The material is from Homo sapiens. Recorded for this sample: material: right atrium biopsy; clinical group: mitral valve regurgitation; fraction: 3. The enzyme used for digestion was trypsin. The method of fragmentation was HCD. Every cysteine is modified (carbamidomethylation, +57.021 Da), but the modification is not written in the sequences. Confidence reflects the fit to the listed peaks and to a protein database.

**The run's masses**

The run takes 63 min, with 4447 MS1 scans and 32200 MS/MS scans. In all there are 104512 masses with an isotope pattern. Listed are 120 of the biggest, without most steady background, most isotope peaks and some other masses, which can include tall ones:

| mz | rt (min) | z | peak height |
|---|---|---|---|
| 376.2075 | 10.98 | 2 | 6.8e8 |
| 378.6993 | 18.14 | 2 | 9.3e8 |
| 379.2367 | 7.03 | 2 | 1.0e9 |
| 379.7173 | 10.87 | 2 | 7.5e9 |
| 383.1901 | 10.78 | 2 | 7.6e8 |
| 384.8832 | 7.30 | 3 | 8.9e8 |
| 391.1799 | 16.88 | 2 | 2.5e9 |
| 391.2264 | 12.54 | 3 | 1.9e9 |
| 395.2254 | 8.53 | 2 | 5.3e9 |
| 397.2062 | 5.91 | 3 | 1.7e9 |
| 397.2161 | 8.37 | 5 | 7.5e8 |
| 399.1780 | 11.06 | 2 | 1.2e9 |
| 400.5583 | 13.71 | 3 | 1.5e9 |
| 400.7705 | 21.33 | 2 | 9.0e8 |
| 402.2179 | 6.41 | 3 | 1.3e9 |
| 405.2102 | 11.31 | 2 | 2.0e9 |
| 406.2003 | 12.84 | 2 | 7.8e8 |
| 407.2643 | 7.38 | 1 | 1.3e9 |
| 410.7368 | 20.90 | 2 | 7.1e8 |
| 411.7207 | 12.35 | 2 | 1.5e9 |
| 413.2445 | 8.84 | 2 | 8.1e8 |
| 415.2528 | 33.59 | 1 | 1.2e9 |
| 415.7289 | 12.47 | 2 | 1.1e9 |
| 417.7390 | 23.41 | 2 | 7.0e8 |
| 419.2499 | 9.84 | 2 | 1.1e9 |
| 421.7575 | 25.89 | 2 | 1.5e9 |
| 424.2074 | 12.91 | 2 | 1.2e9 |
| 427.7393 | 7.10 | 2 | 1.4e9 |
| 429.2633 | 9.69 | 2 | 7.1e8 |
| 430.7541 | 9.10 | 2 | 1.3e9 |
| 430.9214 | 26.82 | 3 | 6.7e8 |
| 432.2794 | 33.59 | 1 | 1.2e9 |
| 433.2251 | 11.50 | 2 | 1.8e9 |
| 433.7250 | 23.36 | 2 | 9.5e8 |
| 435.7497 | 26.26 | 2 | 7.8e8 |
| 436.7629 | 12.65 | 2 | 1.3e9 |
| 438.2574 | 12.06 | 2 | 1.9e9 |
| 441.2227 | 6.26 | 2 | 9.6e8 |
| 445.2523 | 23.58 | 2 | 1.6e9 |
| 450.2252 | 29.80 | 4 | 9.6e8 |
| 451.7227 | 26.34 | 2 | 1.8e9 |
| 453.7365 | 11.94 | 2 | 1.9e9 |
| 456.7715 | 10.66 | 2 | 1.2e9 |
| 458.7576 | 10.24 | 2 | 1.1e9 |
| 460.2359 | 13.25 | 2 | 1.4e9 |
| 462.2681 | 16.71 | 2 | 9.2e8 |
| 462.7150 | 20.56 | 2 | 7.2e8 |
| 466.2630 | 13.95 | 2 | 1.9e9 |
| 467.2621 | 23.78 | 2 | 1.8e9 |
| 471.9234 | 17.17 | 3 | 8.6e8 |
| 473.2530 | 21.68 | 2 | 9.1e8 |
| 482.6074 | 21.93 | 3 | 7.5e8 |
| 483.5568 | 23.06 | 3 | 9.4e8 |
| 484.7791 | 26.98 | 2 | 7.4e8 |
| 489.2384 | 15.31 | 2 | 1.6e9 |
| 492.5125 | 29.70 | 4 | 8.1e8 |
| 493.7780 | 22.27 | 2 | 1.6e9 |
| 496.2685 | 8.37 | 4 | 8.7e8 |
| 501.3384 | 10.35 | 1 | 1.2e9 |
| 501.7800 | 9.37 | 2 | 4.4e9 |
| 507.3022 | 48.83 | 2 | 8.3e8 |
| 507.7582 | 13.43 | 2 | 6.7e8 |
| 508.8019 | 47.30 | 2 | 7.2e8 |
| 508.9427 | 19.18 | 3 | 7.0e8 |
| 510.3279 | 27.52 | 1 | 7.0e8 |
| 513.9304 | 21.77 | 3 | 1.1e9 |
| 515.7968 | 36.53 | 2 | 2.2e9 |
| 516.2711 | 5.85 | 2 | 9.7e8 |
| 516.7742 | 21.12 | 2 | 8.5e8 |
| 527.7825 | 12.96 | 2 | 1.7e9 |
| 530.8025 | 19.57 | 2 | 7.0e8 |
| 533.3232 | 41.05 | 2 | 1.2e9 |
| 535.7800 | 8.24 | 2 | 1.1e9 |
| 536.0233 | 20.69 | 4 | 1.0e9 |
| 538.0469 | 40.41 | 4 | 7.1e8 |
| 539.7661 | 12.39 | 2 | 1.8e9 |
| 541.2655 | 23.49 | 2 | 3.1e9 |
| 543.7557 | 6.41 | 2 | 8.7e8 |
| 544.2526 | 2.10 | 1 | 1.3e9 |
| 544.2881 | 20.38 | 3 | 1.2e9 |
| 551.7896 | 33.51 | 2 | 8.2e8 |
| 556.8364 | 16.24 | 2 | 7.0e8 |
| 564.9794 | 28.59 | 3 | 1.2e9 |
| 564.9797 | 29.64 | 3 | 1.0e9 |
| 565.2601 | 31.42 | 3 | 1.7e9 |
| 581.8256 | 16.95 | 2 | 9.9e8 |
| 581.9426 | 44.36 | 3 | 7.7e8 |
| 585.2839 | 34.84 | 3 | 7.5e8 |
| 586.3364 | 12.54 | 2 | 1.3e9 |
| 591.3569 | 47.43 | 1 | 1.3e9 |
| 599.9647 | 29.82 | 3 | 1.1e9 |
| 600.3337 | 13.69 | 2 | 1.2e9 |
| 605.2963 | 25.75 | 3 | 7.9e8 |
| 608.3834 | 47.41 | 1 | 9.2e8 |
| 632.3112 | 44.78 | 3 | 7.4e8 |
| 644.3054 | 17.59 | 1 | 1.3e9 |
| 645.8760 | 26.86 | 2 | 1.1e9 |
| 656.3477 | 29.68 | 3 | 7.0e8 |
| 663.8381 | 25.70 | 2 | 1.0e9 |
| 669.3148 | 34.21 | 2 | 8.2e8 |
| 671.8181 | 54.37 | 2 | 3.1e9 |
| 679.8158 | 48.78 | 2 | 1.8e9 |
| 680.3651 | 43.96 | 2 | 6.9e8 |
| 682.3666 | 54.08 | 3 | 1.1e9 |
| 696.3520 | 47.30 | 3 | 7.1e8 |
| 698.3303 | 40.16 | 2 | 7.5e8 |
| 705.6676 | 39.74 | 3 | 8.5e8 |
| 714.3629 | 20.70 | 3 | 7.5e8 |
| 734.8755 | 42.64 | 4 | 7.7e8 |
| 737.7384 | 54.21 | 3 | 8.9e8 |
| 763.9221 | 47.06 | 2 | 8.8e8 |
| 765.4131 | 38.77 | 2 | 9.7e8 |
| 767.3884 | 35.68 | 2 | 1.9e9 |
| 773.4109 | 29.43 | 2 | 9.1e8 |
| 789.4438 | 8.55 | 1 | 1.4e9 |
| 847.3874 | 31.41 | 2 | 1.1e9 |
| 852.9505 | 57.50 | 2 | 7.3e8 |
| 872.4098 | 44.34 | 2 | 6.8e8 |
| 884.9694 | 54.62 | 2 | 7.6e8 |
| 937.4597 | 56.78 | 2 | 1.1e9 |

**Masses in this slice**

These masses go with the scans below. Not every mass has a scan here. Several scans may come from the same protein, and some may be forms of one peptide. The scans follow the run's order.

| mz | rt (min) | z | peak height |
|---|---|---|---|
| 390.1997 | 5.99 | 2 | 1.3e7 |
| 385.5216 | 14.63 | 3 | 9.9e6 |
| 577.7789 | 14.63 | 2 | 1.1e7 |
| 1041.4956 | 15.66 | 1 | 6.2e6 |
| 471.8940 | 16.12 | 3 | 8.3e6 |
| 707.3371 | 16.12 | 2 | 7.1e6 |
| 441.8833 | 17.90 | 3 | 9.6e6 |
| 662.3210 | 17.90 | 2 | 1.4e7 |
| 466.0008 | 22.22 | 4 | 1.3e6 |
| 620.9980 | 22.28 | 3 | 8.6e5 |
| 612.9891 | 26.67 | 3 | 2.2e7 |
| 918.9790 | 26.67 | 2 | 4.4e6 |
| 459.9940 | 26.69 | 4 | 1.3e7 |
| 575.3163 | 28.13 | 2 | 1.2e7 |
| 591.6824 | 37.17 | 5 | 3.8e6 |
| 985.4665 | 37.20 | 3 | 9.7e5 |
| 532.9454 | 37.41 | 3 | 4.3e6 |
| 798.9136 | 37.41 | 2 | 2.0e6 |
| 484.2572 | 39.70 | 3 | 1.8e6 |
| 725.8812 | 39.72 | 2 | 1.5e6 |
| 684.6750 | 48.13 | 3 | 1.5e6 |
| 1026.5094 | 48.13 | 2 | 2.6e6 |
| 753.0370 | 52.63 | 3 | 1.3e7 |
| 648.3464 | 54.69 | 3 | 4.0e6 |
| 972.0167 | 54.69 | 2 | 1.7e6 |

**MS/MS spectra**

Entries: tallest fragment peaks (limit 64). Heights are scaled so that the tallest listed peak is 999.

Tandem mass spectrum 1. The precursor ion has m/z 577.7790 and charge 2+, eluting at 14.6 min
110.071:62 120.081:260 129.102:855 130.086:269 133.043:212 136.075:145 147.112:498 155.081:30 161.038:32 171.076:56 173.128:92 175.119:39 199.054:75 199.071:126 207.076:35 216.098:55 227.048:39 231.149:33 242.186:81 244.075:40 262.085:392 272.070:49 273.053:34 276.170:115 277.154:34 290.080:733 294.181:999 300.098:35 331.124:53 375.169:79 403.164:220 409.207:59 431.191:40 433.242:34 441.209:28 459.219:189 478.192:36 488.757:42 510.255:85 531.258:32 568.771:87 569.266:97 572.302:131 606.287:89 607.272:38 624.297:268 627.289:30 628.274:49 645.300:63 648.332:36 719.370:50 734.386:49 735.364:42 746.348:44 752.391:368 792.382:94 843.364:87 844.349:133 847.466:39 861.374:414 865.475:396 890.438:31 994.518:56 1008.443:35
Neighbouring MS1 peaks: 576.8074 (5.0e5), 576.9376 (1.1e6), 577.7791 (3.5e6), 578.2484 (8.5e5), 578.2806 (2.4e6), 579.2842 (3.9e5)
First choice: CEIKNTDFK, near certain
Fragment assignments: 120.081 [immonium F] | 129.102 [y1-H2O] | 130.086 [y1-NH3] | 133.043 [a1] | 147.112 [y1] | 216.098 [NT internal] | 242.186 [IK internal] | 262.085 [a2] | 272.070 [b2-H2O] | 276.170 [y2-H2O] | 277.154 [y2-NH3] | 290.080 [b2] | 294.181 [y2] | 331.124 [NTD internal] | 375.169 [a3] | 403.164 [b3] | 409.207 [y3] | 431.191 [b7++] | 433.242 [y7++] | 459.219 [KNTD internal] | 478.192 [NTDF internal] | 488.757 [y8-H2O++] | 510.255 [y4] | 531.258 [b4] | 568.771 [prec-H2O++] | 569.266 [prec-NH3++] | 606.287 [y5-H2O] | 607.272 [y5-NH3] | 624.297 [y5] | 627.289 [b5-H2O] | 628.274 [b5-NH3] | 645.300 [b5] | 734.386 [y6-H2O] | 735.364 [y6-NH3] | 746.348 [b6] | 752.391 [y6] | 843.364 [b7-H2O] | 844.349 [b7-NH3] | 847.466 [y7-H2O] | 861.374 [b7] | 865.475 [y7] | 994.518 [y8] | 1008.443 [b8]

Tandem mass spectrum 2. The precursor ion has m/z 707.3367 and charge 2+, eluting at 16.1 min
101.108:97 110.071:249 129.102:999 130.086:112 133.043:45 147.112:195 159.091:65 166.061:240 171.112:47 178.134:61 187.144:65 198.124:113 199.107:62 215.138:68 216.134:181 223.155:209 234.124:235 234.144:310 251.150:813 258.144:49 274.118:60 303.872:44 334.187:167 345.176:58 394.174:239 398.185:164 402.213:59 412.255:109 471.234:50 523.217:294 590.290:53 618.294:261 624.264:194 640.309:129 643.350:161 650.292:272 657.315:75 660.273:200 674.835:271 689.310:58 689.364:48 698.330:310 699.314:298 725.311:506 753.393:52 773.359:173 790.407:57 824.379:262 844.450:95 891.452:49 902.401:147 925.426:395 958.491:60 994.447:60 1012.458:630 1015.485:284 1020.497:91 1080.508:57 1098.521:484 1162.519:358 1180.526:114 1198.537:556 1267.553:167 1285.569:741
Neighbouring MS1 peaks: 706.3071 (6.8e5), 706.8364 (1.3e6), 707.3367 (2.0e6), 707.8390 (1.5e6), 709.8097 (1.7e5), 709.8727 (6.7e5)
First choice: KSWSTVTTECSK, near certain
Fragment assignments: 101.108 [a1] | 129.102 [y1-H2O] | 130.086 [y1-NH3] | 133.043 [immonium C(cam)] | 147.112 [y1] | 159.091 [immonium W] | 198.124 [b2-H2O] | 199.107 [b2-NH3] | 216.134 [b2] | 234.144 [y2] | 274.118 [SW internal] | 394.174 [y3] | 402.213 [b3] | 471.234 [b4-H2O] | 523.217 [y4] | 590.290 [b5] | 624.264 [y5] | 689.364 [b6] | 698.330 [prec-H2O++] | 725.311 [y6] | 790.407 [b7] | 824.379 [y7] | 891.452 [b8] | 925.426 [y8] | 994.447 [y9-H2O] | 1012.458 [y9] | 1020.497 [b9] | 1162.519 [b10-H2O] | 1180.526 [b10] | 1198.537 [y10] | 1267.553 [b11] | 1285.569 [y11]

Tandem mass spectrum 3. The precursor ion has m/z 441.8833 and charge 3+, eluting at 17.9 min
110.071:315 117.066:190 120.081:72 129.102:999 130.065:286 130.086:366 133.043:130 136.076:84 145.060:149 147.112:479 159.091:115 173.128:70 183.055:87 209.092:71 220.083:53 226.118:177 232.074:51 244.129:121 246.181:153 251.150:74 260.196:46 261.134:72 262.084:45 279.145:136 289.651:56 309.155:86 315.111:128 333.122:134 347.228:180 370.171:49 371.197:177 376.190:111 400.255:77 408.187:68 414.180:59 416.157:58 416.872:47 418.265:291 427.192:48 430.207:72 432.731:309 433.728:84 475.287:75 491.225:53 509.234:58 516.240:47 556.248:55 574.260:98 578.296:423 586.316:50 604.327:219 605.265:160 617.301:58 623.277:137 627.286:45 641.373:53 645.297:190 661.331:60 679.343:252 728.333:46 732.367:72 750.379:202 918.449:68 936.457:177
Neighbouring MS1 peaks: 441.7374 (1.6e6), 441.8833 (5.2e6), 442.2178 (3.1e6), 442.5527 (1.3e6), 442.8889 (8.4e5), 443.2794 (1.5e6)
First choice: GSDKWATCATVK, near certain
Fragment assignments: 117.066 [a2] | 129.102 [y1-H2O] | 130.086 [y1-NH3] | 133.043 [immonium C(cam)] | 145.060 [b2] | 147.112 [y1] | 159.091 [immonium W] | 232.074 [CA internal] | 244.129 [DK internal] | 246.181 [y2] | 262.084 [TC internal] | 289.651 [y5++] | 315.111 [ATC-H2O internal] | 333.122 [ATC internal] | 347.228 [y3] | 370.171 [b4-H2O] | 400.255 [y4-H2O] | 418.265 [y4] | 430.207 [DKW internal] | 556.248 [b5-H2O] | 574.260 [b5] | 578.296 [y5] | 617.301 [a6] | 627.286 [b6-H2O] | 645.297 [b6] | 661.331 [y6-H2O] | 679.343 [y6] | 728.333 [b7-H2O] | 732.367 [y7-H2O] | 750.379 [y7] | 918.449 [y8-H2O] | 936.457 [y8]

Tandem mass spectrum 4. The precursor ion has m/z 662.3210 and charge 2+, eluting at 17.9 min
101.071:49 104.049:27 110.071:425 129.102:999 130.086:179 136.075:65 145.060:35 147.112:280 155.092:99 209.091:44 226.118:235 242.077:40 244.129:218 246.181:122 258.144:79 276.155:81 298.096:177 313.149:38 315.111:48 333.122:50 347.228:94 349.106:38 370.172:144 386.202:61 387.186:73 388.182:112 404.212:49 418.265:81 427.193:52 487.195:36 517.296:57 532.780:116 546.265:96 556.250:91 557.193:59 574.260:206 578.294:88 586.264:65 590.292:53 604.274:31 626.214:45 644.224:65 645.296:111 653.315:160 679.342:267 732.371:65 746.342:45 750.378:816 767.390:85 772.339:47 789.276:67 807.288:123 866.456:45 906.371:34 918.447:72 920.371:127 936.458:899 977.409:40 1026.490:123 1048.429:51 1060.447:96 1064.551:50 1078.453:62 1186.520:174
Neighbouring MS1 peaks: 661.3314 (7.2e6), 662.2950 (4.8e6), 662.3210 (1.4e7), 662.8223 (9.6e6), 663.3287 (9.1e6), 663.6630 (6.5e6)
The same neutral mass as scan 3, at another charge and at about the same time. Recurring here: scan 3's y1, y2, y3, y4, y5, y6, y7 and y8.
First choice: GSDKWATCATVK, near certain
Fragment assignments: 129.102 [y1-H2O] | 130.086 [y1-NH3] | 145.060 [b2] | 147.112 [y1] | 242.077 [b3-H2O] | 244.129 [DK internal] | 246.181 [y2] | 315.111 [ATC-H2O internal] | 333.122 [ATC internal] | 347.228 [y3] | 370.172 [b4-H2O] | 388.182 [b4] | 418.265 [y4] | 532.780 [y9++] | 546.265 [a5] | 556.250 [b5-H2O] | 574.260 [b5] | 578.294 [y5] | 590.292 [y10++] | 645.296 [b6] | 653.315 [prec-H2O++] | 679.342 [y6] | 732.371 [y7-H2O] | 746.342 [b7] | 750.378 [y7] | 906.371 [b8] | 918.447 [y8-H2O] | 936.458 [y8] | 977.409 [b9] | 1060.447 [b10-H2O] | 1064.551 [y9] | 1078.453 [b10]

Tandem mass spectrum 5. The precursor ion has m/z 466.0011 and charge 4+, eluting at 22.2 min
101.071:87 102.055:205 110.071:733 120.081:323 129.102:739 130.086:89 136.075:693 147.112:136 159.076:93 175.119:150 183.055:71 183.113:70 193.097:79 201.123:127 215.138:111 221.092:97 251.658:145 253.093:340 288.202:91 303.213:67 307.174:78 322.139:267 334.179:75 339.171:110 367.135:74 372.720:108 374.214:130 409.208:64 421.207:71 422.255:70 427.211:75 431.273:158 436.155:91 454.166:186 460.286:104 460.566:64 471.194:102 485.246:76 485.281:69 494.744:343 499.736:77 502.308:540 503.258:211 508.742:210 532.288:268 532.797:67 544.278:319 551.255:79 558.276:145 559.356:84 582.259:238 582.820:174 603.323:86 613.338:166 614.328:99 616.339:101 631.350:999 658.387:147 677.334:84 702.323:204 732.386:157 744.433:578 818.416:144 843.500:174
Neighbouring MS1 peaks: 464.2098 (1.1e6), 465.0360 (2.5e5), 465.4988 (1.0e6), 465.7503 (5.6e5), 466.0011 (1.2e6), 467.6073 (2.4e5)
First choice: HDGGSKITGYVIEAQRK at M+2, near certain
Fragment assignments: 101.071 [immonium Q] | 102.055 [immonium E] | 110.071 [immonium H] | 129.102 [y1-H2O] | 130.086 [y1-NH3] | 136.075 [immonium Y] | 147.112 [y1] | 159.076 [TG internal] | 193.097 [GY-CO internal] | 215.138 [IT internal] | 221.092 [GY internal] | 251.658 [y4++] | 253.093 [b2] | 303.213 [y2] | 307.174 [y5-H2O++] | 322.139 [TGY internal] | 339.171 [b7-H2O++] | 367.135 [b4] | 372.720 [y6++] | 421.207 [TGYV internal] | 422.255 [y7++] | 427.211 [b9++] | 431.273 [y3] | 436.155 [b5-H2O] | 454.166 [b5] | 485.246 [EAQR internal] | 485.281 [y4-NH3] | 499.736 [b10-H2O++] | 502.308 [y4] | 508.742 [b10++] | 558.276 [b11++] | 582.259 [b6] | 582.820 [y10++] | 613.338 [y5-H2O] | 614.328 [y5-NH3] | 631.350 [y5] | 677.334 [b7-H2O] | 744.433 [y6] | 843.500 [y7]

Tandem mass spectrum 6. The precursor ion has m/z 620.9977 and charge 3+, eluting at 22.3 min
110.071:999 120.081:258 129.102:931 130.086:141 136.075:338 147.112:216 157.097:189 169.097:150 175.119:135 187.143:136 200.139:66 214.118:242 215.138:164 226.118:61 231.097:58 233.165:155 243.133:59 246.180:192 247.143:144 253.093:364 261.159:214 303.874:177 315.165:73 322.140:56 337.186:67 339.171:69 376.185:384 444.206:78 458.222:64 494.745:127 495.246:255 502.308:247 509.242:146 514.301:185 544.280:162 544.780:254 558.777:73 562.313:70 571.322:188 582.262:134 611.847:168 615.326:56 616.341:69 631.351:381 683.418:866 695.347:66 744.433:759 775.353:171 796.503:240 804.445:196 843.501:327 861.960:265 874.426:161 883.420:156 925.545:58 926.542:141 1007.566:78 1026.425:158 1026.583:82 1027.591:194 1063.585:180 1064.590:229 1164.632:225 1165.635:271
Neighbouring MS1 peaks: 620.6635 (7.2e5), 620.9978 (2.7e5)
First choice: HDGGSKITGYVIEAQRK at M+2, near certain
Fragment assignments: 110.071 [immonium H] | 129.102 [y1-H2O] | 130.086 [y1-NH3] | 136.075 [immonium Y] | 147.112 [y1] | 253.093 [b2] | 322.140 [TGY internal] | 339.171 [b7-H2O++] | 502.308 [y4] | 582.262 [b6] | 631.351 [y5] | 695.347 [b7] | 744.433 [y6] | 843.501 [y7] | 1063.585 [y9] | 1064.590 [y9 iso1] | 1164.632 [y10] | 1165.635 [y10 iso1]

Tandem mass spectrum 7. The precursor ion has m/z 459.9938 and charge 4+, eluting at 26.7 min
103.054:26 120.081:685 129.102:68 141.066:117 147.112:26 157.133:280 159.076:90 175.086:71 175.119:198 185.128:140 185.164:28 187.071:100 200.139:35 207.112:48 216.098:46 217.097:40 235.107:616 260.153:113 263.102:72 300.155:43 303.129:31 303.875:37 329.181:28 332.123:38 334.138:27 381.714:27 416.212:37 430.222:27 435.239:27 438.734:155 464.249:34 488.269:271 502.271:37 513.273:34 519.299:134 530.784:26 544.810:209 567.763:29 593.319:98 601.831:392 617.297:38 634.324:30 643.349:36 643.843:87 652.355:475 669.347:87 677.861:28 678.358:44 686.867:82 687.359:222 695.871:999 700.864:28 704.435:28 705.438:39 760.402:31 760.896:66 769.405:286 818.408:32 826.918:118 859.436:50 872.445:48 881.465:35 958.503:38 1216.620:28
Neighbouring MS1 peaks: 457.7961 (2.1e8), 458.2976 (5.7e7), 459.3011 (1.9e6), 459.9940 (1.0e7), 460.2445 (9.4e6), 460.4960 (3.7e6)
First choice: IADFSTNLVNKDSTRR, near certain
Fragment assignments: 120.081 [immonium F] | 157.133 [a2] | 159.076 [AD-CO internal] | 175.119 [y1] | 185.128 [b2] | 187.071 [AD internal] | 207.112 [FS-CO internal] | 216.098 [TN internal] | 217.097 [FS-H2O internal] | 235.107 [FS internal] | 260.153 [y4++] | 263.102 [DF internal] | 300.155 [b3] | 303.129 [STN internal] | 329.181 [TNL internal] | 334.138 [ADF internal] | 381.714 [y6++] | 416.212 [STNL internal] | 430.222 [y7-NH3++] | 435.239 [y11+++] | 438.734 [y7++] | 464.249 [y12+++] | 488.269 [y8++] | 502.271 [y4-NH3] | 513.273 [y13+++] | 519.299 [y4] | 544.810 [y9++] | 593.319 [b11-H2O++] | 601.831 [y10++] | 617.297 [b6-H2O] | 634.324 [y5] | 643.349 [y11-H2O++] | 643.843 [y11-NH3++] | 652.355 [y11++] | 686.867 [y12-H2O++] | 687.359 [y12-NH3++] | 695.871 [y12++] | 760.402 [y13-H2O++] | 760.896 [y13-NH3++] | 769.405 [y13++] | 818.408 [y14-NH3++] | 826.918 [y14++] | 859.436 [y7-NH3] | 958.503 [y8-NH3]

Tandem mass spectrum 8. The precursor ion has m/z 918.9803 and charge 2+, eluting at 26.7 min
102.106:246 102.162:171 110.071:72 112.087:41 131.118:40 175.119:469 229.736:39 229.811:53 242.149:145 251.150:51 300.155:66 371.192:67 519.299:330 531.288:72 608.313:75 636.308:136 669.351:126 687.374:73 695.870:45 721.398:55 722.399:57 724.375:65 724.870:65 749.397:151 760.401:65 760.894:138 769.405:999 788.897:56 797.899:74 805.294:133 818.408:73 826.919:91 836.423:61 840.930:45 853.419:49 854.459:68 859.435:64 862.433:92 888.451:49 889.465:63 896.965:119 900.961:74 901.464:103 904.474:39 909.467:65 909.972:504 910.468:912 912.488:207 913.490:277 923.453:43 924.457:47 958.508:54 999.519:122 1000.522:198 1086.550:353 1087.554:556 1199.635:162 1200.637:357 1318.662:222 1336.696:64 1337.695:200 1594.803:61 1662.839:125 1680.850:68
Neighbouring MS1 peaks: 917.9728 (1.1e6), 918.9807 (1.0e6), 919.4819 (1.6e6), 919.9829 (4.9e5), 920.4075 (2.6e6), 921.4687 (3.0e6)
The same neutral mass as scan 7, in a different charge state and at about the same time. The peaks in common include scan 7's b3, y1, y4, y12++, y13++ and y14++.
First choice: IADFSTNLVNKDSTRR, very likely
Fragment assignments: 112.087 [immonium R-NH3] | 175.119 [y1] | 300.155 [b3] | 519.299 [y4] | 695.870 [y12++] | 760.401 [y13-H2O++] | 760.894 [y13-NH3++] | 769.405 [y13++] | 818.408 [y14-NH3++] | 826.919 [y14++] | 859.435 [y7-NH3] | 862.433 [b8] | 909.972 [prec-H2O++] | 910.468 [prec-NH3++] | 958.508 [y8-NH3] | 1318.662 [b12] | 1662.839 [b15]

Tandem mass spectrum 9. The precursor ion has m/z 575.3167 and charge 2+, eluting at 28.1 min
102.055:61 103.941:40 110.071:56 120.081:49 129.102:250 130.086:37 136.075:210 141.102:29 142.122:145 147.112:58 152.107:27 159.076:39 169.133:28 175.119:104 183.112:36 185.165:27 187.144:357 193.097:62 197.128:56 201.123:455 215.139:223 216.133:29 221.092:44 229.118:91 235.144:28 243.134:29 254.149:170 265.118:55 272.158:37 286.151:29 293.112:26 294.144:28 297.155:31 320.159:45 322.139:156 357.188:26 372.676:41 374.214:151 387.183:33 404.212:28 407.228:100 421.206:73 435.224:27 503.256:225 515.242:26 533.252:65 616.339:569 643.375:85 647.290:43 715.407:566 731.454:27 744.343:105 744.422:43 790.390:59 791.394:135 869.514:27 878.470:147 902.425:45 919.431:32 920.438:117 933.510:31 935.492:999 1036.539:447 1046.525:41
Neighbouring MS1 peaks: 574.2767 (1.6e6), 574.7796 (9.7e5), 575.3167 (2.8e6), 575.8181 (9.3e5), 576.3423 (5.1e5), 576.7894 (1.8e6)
First choice: ITGYVIEAQR, near certain
Fragment assignments: 102.055 [immonium E] | 136.075 [immonium Y] | 159.076 [TG internal] | 175.119 [y1] | 187.144 [a2] | 193.097 [GY-CO internal] | 197.128 [b2-H2O] | 215.139 [b2] | 221.092 [GY internal] | 243.134 [IE internal] | 254.149 [b3-H2O] | 272.158 [b3] | 286.151 [y2-NH3] | 320.159 [GYV internal] | 322.139 [TGY internal] | 357.188 [y3-NH3] | 374.214 [y3] | 407.228 [a4] | 421.206 [TGYV internal] | 435.224 [b4] | 503.256 [y4] | 616.339 [y5] | 715.407 [y6] | 878.470 [y7] | 935.492 [y8] | 1036.539 [y9]

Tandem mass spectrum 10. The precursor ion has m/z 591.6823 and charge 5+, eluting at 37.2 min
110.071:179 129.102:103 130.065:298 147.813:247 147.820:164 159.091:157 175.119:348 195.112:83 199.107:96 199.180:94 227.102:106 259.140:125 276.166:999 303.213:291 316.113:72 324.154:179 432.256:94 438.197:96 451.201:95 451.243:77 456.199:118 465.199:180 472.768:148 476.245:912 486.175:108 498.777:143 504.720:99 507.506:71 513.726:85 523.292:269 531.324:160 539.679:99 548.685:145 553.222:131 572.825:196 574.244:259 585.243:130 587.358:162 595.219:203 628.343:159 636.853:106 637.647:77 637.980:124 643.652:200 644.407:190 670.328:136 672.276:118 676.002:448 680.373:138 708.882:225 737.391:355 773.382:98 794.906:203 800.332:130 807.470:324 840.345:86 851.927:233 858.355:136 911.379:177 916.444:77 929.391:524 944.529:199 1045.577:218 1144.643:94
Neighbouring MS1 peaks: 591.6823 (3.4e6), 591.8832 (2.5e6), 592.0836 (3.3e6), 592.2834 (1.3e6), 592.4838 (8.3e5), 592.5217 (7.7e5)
First choice: TSCHVSWAPPENDGGSQVTHYIVEKR, near certain
Fragment assignments: 110.071 [immonium H] | 159.091 [immonium W] | 175.119 [y1] | 195.112 [PP internal] | 199.107 [PE-CO internal] | 227.102 [PE internal] | 303.213 [y2] | 324.154 [PPE internal] | 432.256 [y3] | 438.197 [PPEN internal] | 456.199 [b8-H2O++] | 465.199 [b8++] | 472.768 [y7++] | 486.175 [b4] | 504.720 [b9-H2O++] | 513.726 [b9++] | 523.292 [y8++] | 531.324 [y4] | 553.222 [PPEND internal] | 572.825 [y9++] | 585.243 [b5] | 628.343 [y10-NH3++] | 636.853 [y10++] | 643.652 [y17+++] | 644.407 [y5] | 672.276 [b6] | 676.002 [y18+++] | 680.373 [y11++] | 708.882 [y12++] | 737.391 [y13++] | 794.906 [y14++] | 807.470 [y6] | 840.345 [b7-H2O] | 851.927 [y15++] | 858.355 [b7] | 911.379 [b8-H2O] | 916.444 [y16++] | 929.391 [b8] | 944.529 [y7] | 1045.577 [y8] | 1144.643 [y9]

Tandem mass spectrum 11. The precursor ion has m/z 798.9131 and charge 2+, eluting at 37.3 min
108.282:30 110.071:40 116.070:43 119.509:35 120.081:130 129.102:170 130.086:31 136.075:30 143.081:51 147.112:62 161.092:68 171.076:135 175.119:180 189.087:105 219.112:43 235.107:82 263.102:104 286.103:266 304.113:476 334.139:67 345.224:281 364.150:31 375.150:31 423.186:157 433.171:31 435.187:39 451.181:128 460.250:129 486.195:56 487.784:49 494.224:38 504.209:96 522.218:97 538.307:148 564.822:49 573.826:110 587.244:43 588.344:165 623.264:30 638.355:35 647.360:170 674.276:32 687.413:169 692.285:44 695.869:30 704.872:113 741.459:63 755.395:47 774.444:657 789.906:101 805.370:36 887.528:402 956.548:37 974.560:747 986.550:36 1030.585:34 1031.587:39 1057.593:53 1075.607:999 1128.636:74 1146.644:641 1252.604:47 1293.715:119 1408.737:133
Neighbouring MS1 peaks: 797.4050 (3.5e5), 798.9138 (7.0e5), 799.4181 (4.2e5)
First choice: STDFATSLSVKDAVR, near certain
Fragment assignments: 120.081 [immonium F] | 161.092 [a2] | 171.076 [b2-H2O] | 175.119 [y1] | 189.087 [b2] | 219.112 [FA internal] | 235.107 [DF-CO internal] | 263.102 [DF internal] | 286.103 [b3-H2O] | 304.113 [b3] | 334.139 [DFA internal] | 345.224 [y3] | 364.150 [TDF internal] | 423.186 [a4] | 433.171 [b4-H2O] | 435.187 [TDFA internal] | 451.181 [b4] | 460.250 [y4] | 487.784 [y9++] | 494.224 [a5] | 504.209 [b5-H2O] | 522.218 [b5] | 538.307 [y10++] | 564.822 [y11-H2O++] | 573.826 [y11++] | 588.344 [y5] | 623.264 [b6] | 638.355 [y12-H2O++] | 647.360 [y12++] | 687.413 [y6] | 692.285 [b7-H2O] | 695.869 [y13-H2O++] | 704.872 [y13++] | 755.395 [y14++] | 774.444 [y7] | 789.906 [prec-H2O++] | 805.370 [b8-H2O] | 887.528 [y8] | 956.548 [y9-H2O] | 974.560 [y9] | 1057.593 [y10-H2O] | 1075.607 [y10] | 1128.636 [y11-H2O] | 1146.644 [y11] | 1252.604 [b12] | 1293.715 [y12] | 1408.737 [y13]

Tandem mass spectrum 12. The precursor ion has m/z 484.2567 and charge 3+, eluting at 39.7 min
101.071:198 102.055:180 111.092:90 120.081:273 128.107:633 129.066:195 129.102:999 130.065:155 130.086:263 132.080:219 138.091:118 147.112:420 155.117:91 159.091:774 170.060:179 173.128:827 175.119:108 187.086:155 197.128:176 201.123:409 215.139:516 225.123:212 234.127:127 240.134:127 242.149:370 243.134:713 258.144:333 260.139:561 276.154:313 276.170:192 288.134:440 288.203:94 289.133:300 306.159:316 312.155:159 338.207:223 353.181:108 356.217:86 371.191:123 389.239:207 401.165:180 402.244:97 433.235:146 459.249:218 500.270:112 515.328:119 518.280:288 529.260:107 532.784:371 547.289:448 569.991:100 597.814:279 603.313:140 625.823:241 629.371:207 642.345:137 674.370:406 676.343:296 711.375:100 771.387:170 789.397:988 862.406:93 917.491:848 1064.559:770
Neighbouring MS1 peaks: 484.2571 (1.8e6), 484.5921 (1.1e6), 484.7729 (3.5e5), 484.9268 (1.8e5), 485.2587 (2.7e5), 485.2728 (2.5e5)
First choice: VTWFKDGVEIEK, near certain
Fragment assignments: 102.055 [immonium E] | 120.081 [immonium F] | 129.102 [y1-H2O] | 130.086 [y1-NH3] | 147.112 [y1] | 159.091 [immonium W] | 173.128 [a2] | 201.123 [b2] | 215.139 [EI-CO internal] | 225.123 [EI-H2O internal] | 243.134 [EI internal] | 258.144 [y2-H2O] | 260.139 [TW-CO internal] | 276.154 [y2] | 276.170 [FK internal] | 288.134 [TW internal] | 389.239 [y3] | 401.165 [DGVE internal] | 459.249 [y8++] | 500.270 [y4-H2O] | 518.280 [y4] | 532.784 [y9++] | 625.823 [y10++] | 674.370 [y6] | 676.343 [y11++] | 771.387 [y7-H2O] | 789.397 [y7] | 917.491 [y8] | 1064.559 [y9]

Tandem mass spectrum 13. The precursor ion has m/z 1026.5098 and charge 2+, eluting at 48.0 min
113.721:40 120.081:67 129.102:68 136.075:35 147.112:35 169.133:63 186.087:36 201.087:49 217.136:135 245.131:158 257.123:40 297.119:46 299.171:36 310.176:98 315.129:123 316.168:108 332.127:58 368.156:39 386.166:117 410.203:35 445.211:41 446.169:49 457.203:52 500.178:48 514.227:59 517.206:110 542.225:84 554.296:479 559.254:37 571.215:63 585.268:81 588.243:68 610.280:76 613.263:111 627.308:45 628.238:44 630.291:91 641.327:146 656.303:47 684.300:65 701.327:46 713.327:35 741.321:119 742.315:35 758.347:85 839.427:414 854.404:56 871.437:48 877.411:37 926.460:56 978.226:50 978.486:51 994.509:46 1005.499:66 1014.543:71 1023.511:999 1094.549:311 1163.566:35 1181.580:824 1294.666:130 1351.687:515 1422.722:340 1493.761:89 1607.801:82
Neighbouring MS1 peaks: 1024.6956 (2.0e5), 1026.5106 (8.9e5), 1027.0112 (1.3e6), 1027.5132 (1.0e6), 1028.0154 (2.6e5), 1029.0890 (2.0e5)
First choice: IMAENAAGISAPSPTSPFYK, near certain
Fragment assignments: 120.081 [immonium F] | 129.102 [y1-H2O] | 136.075 [immonium Y] | 147.112 [y1] | 186.087 [NA internal] | 201.087 [AE internal] | 217.136 [a2] | 245.131 [b2] | 257.123 [NAA internal] | 297.119 [AEN-H2O internal] | 310.176 [y2] | 315.129 [AEN internal] | 316.168 [b3] | 332.127 [MAE internal] | 386.166 [AENA internal] | 445.211 [b4] | 446.169 [MAEN internal] | 542.225 [b5-NH3] | 554.296 [y4] | 559.254 [b5] | 613.263 [b6-NH3] | 630.291 [b6] | 641.327 [y5] | 684.300 [b7-NH3] | 701.327 [b7] | 741.321 [b8-NH3] | 758.347 [b8] | 839.427 [y7] | 854.404 [b9-NH3] | 871.437 [b9] | 926.460 [y8] | 1005.499 [y9-H2O] | 1023.511 [y9] | 1094.549 [y10] | 1163.566 [y11-H2O] | 1181.580 [y11] | 1294.666 [y12] | 1351.687 [y13] | 1422.722 [y14] | 1493.761 [y15] | 1607.801 [y16]

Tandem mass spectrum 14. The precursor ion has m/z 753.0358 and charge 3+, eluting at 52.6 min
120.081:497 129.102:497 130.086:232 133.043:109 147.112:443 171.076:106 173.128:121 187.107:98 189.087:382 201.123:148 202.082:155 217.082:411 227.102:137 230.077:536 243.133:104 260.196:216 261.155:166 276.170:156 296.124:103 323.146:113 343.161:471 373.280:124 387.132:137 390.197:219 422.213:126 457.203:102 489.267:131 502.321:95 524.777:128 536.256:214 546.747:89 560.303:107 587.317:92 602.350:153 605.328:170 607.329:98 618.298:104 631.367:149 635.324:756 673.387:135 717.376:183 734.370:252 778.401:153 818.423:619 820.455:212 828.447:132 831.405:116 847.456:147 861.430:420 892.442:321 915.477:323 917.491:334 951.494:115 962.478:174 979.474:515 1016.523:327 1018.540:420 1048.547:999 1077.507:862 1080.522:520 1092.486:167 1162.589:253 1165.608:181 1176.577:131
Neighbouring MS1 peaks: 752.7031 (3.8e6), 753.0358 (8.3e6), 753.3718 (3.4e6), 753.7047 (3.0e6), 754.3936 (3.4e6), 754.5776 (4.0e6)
First choice: ANHVNVPECAFTVTDLVEGGK, near certain
Fragment assignments: 120.081 [immonium F] | 129.102 [y1-H2O] | 130.086 [y1-NH3] | 133.043 [immonium C(cam)] | 147.112 [y1] | 187.107 [y2-NH3] | 261.155 [y3] | 323.146 [b3] | 343.161 [VEGG internal] | 387.132 [PEC internal] | 390.197 [y4] | 422.213 [b4] | 489.267 [y5] | 536.256 [b5] | 546.747 [b10++] | 602.350 [y6] | 607.329 [a6] | 618.298 [b6-NH3] | 635.324 [b6] | 717.376 [y7] | 818.423 [y8] | 917.491 [y9] | 1018.540 [y10] | 1092.486 [b10] | 1165.608 [y11]

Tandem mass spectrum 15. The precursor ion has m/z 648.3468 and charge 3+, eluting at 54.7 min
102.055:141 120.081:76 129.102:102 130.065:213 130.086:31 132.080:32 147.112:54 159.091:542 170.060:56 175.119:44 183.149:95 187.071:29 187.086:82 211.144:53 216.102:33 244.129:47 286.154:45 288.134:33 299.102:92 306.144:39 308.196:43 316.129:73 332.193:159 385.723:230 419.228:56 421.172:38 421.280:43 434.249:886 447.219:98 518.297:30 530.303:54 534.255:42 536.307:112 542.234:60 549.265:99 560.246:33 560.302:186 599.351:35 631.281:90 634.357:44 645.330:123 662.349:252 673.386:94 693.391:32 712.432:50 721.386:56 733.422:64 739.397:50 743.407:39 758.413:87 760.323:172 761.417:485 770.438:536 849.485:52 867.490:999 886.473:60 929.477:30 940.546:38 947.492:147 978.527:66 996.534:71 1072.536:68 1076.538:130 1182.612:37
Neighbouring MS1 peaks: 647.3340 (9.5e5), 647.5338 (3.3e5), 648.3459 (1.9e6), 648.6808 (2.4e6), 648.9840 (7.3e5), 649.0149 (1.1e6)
First choice: KDSAFLVWEPPIIDGGAK, near certain
Fragment assignments: 102.055 [immonium E] | 120.081 [immonium F] | 129.102 [y1-H2O] | 130.086 [y1-NH3] | 147.112 [y1] | 159.091 [immonium W] | 183.149 [PI-CO internal] | 211.144 [PI internal] | 244.129 [b2] | 286.154 [VW internal] | 288.134 [WE-CO internal] | 306.144 [SAF internal] | 308.196 [PPI internal] | 316.129 [WE internal] | 332.193 [y4] | 385.723 [y8++] | 419.228 [SAFL internal] | 421.172 [DSAF internal] | 421.280 [PPII internal] | 434.249 [y9++] | 447.219 [y5] | 536.307 [PPIID internal] | 549.265 [b5] | 560.302 [y6] | 634.357 [a6] | 662.349 [b6] | 673.386 [y7] | 733.422 [a7] | 743.407 [b7-H2O] | 761.417 [b7] | 770.438 [y8] | 849.485 [y9-H2O] | 867.490 [y9] | 929.477 [b8-H2O] | 947.492 [b8] | 978.527 [y10-H2O] | 996.534 [y10] | 1076.538 [b9] | 1182.612 [y11]

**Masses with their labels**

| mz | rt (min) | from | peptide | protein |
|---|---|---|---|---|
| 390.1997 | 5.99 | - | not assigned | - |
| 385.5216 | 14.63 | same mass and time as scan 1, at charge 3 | CEIKNTDFK | TTN |
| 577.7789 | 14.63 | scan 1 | CEIKNTDFK | TTN |
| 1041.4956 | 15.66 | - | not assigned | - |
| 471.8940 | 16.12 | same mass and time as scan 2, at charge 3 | KSWSTVTTECSK | TTN |
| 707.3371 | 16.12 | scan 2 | KSWSTVTTECSK | TTN |
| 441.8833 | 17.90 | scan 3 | GSDKWATCATVK | TTN |
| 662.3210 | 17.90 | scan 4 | GSDKWATCATVK | TTN |
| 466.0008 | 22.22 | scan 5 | HDGGSKITGYVIEAQRK at M+2 | TTN |
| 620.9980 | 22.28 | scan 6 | HDGGSKITGYVIEAQRK at M+2 | TTN |
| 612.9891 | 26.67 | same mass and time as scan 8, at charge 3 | IADFSTNLVNKDSTRR | TTN |
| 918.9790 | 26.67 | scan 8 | IADFSTNLVNKDSTRR | TTN |
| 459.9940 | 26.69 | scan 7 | IADFSTNLVNKDSTRR | TTN |
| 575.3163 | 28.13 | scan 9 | ITGYVIEAQR | TTN |
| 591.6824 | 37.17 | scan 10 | TSCHVSWAPPENDGGSQVTHYIVEKR | TTN |
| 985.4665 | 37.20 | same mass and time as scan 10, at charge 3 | TSCHVSWAPPENDGGSQVTHYIVEKR | TTN |
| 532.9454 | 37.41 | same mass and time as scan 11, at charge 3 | STDFATSLSVKDAVR | TTN |
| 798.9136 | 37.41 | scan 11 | STDFATSLSVKDAVR | TTN |
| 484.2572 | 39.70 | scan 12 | VTWFKDGVEIEK | TTN |
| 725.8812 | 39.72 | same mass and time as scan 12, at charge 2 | VTWFKDGVEIEK | TTN |
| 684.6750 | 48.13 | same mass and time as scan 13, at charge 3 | IMAENAAGISAPSPTSPFYK | TTN |
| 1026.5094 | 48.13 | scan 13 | IMAENAAGISAPSPTSPFYK | TTN |
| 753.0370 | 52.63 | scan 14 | ANHVNVPECAFTVTDLVEGGK | TTN |
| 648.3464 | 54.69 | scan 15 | KDSAFLVWEPPIIDGGAK | TTN |
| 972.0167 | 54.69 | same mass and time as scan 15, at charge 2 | KDSAFLVWEPPIIDGGAK | TTN |

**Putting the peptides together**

- Scans 1, 2, 3, 4, 5, 6, 7, 8, 9, 10, 11, 12, 13, 14 and 15: 12 peptides of Titin (TTN, Q8WZ42). These scans cover residues 19640-19665, 20758-20769, 21250-21270, 21917-21933, 22439-22454, 22656-22675, 23018-23029, 23521-23535, 24599-24607, 25056-25073 and 28917-28928 of its 34350 residues.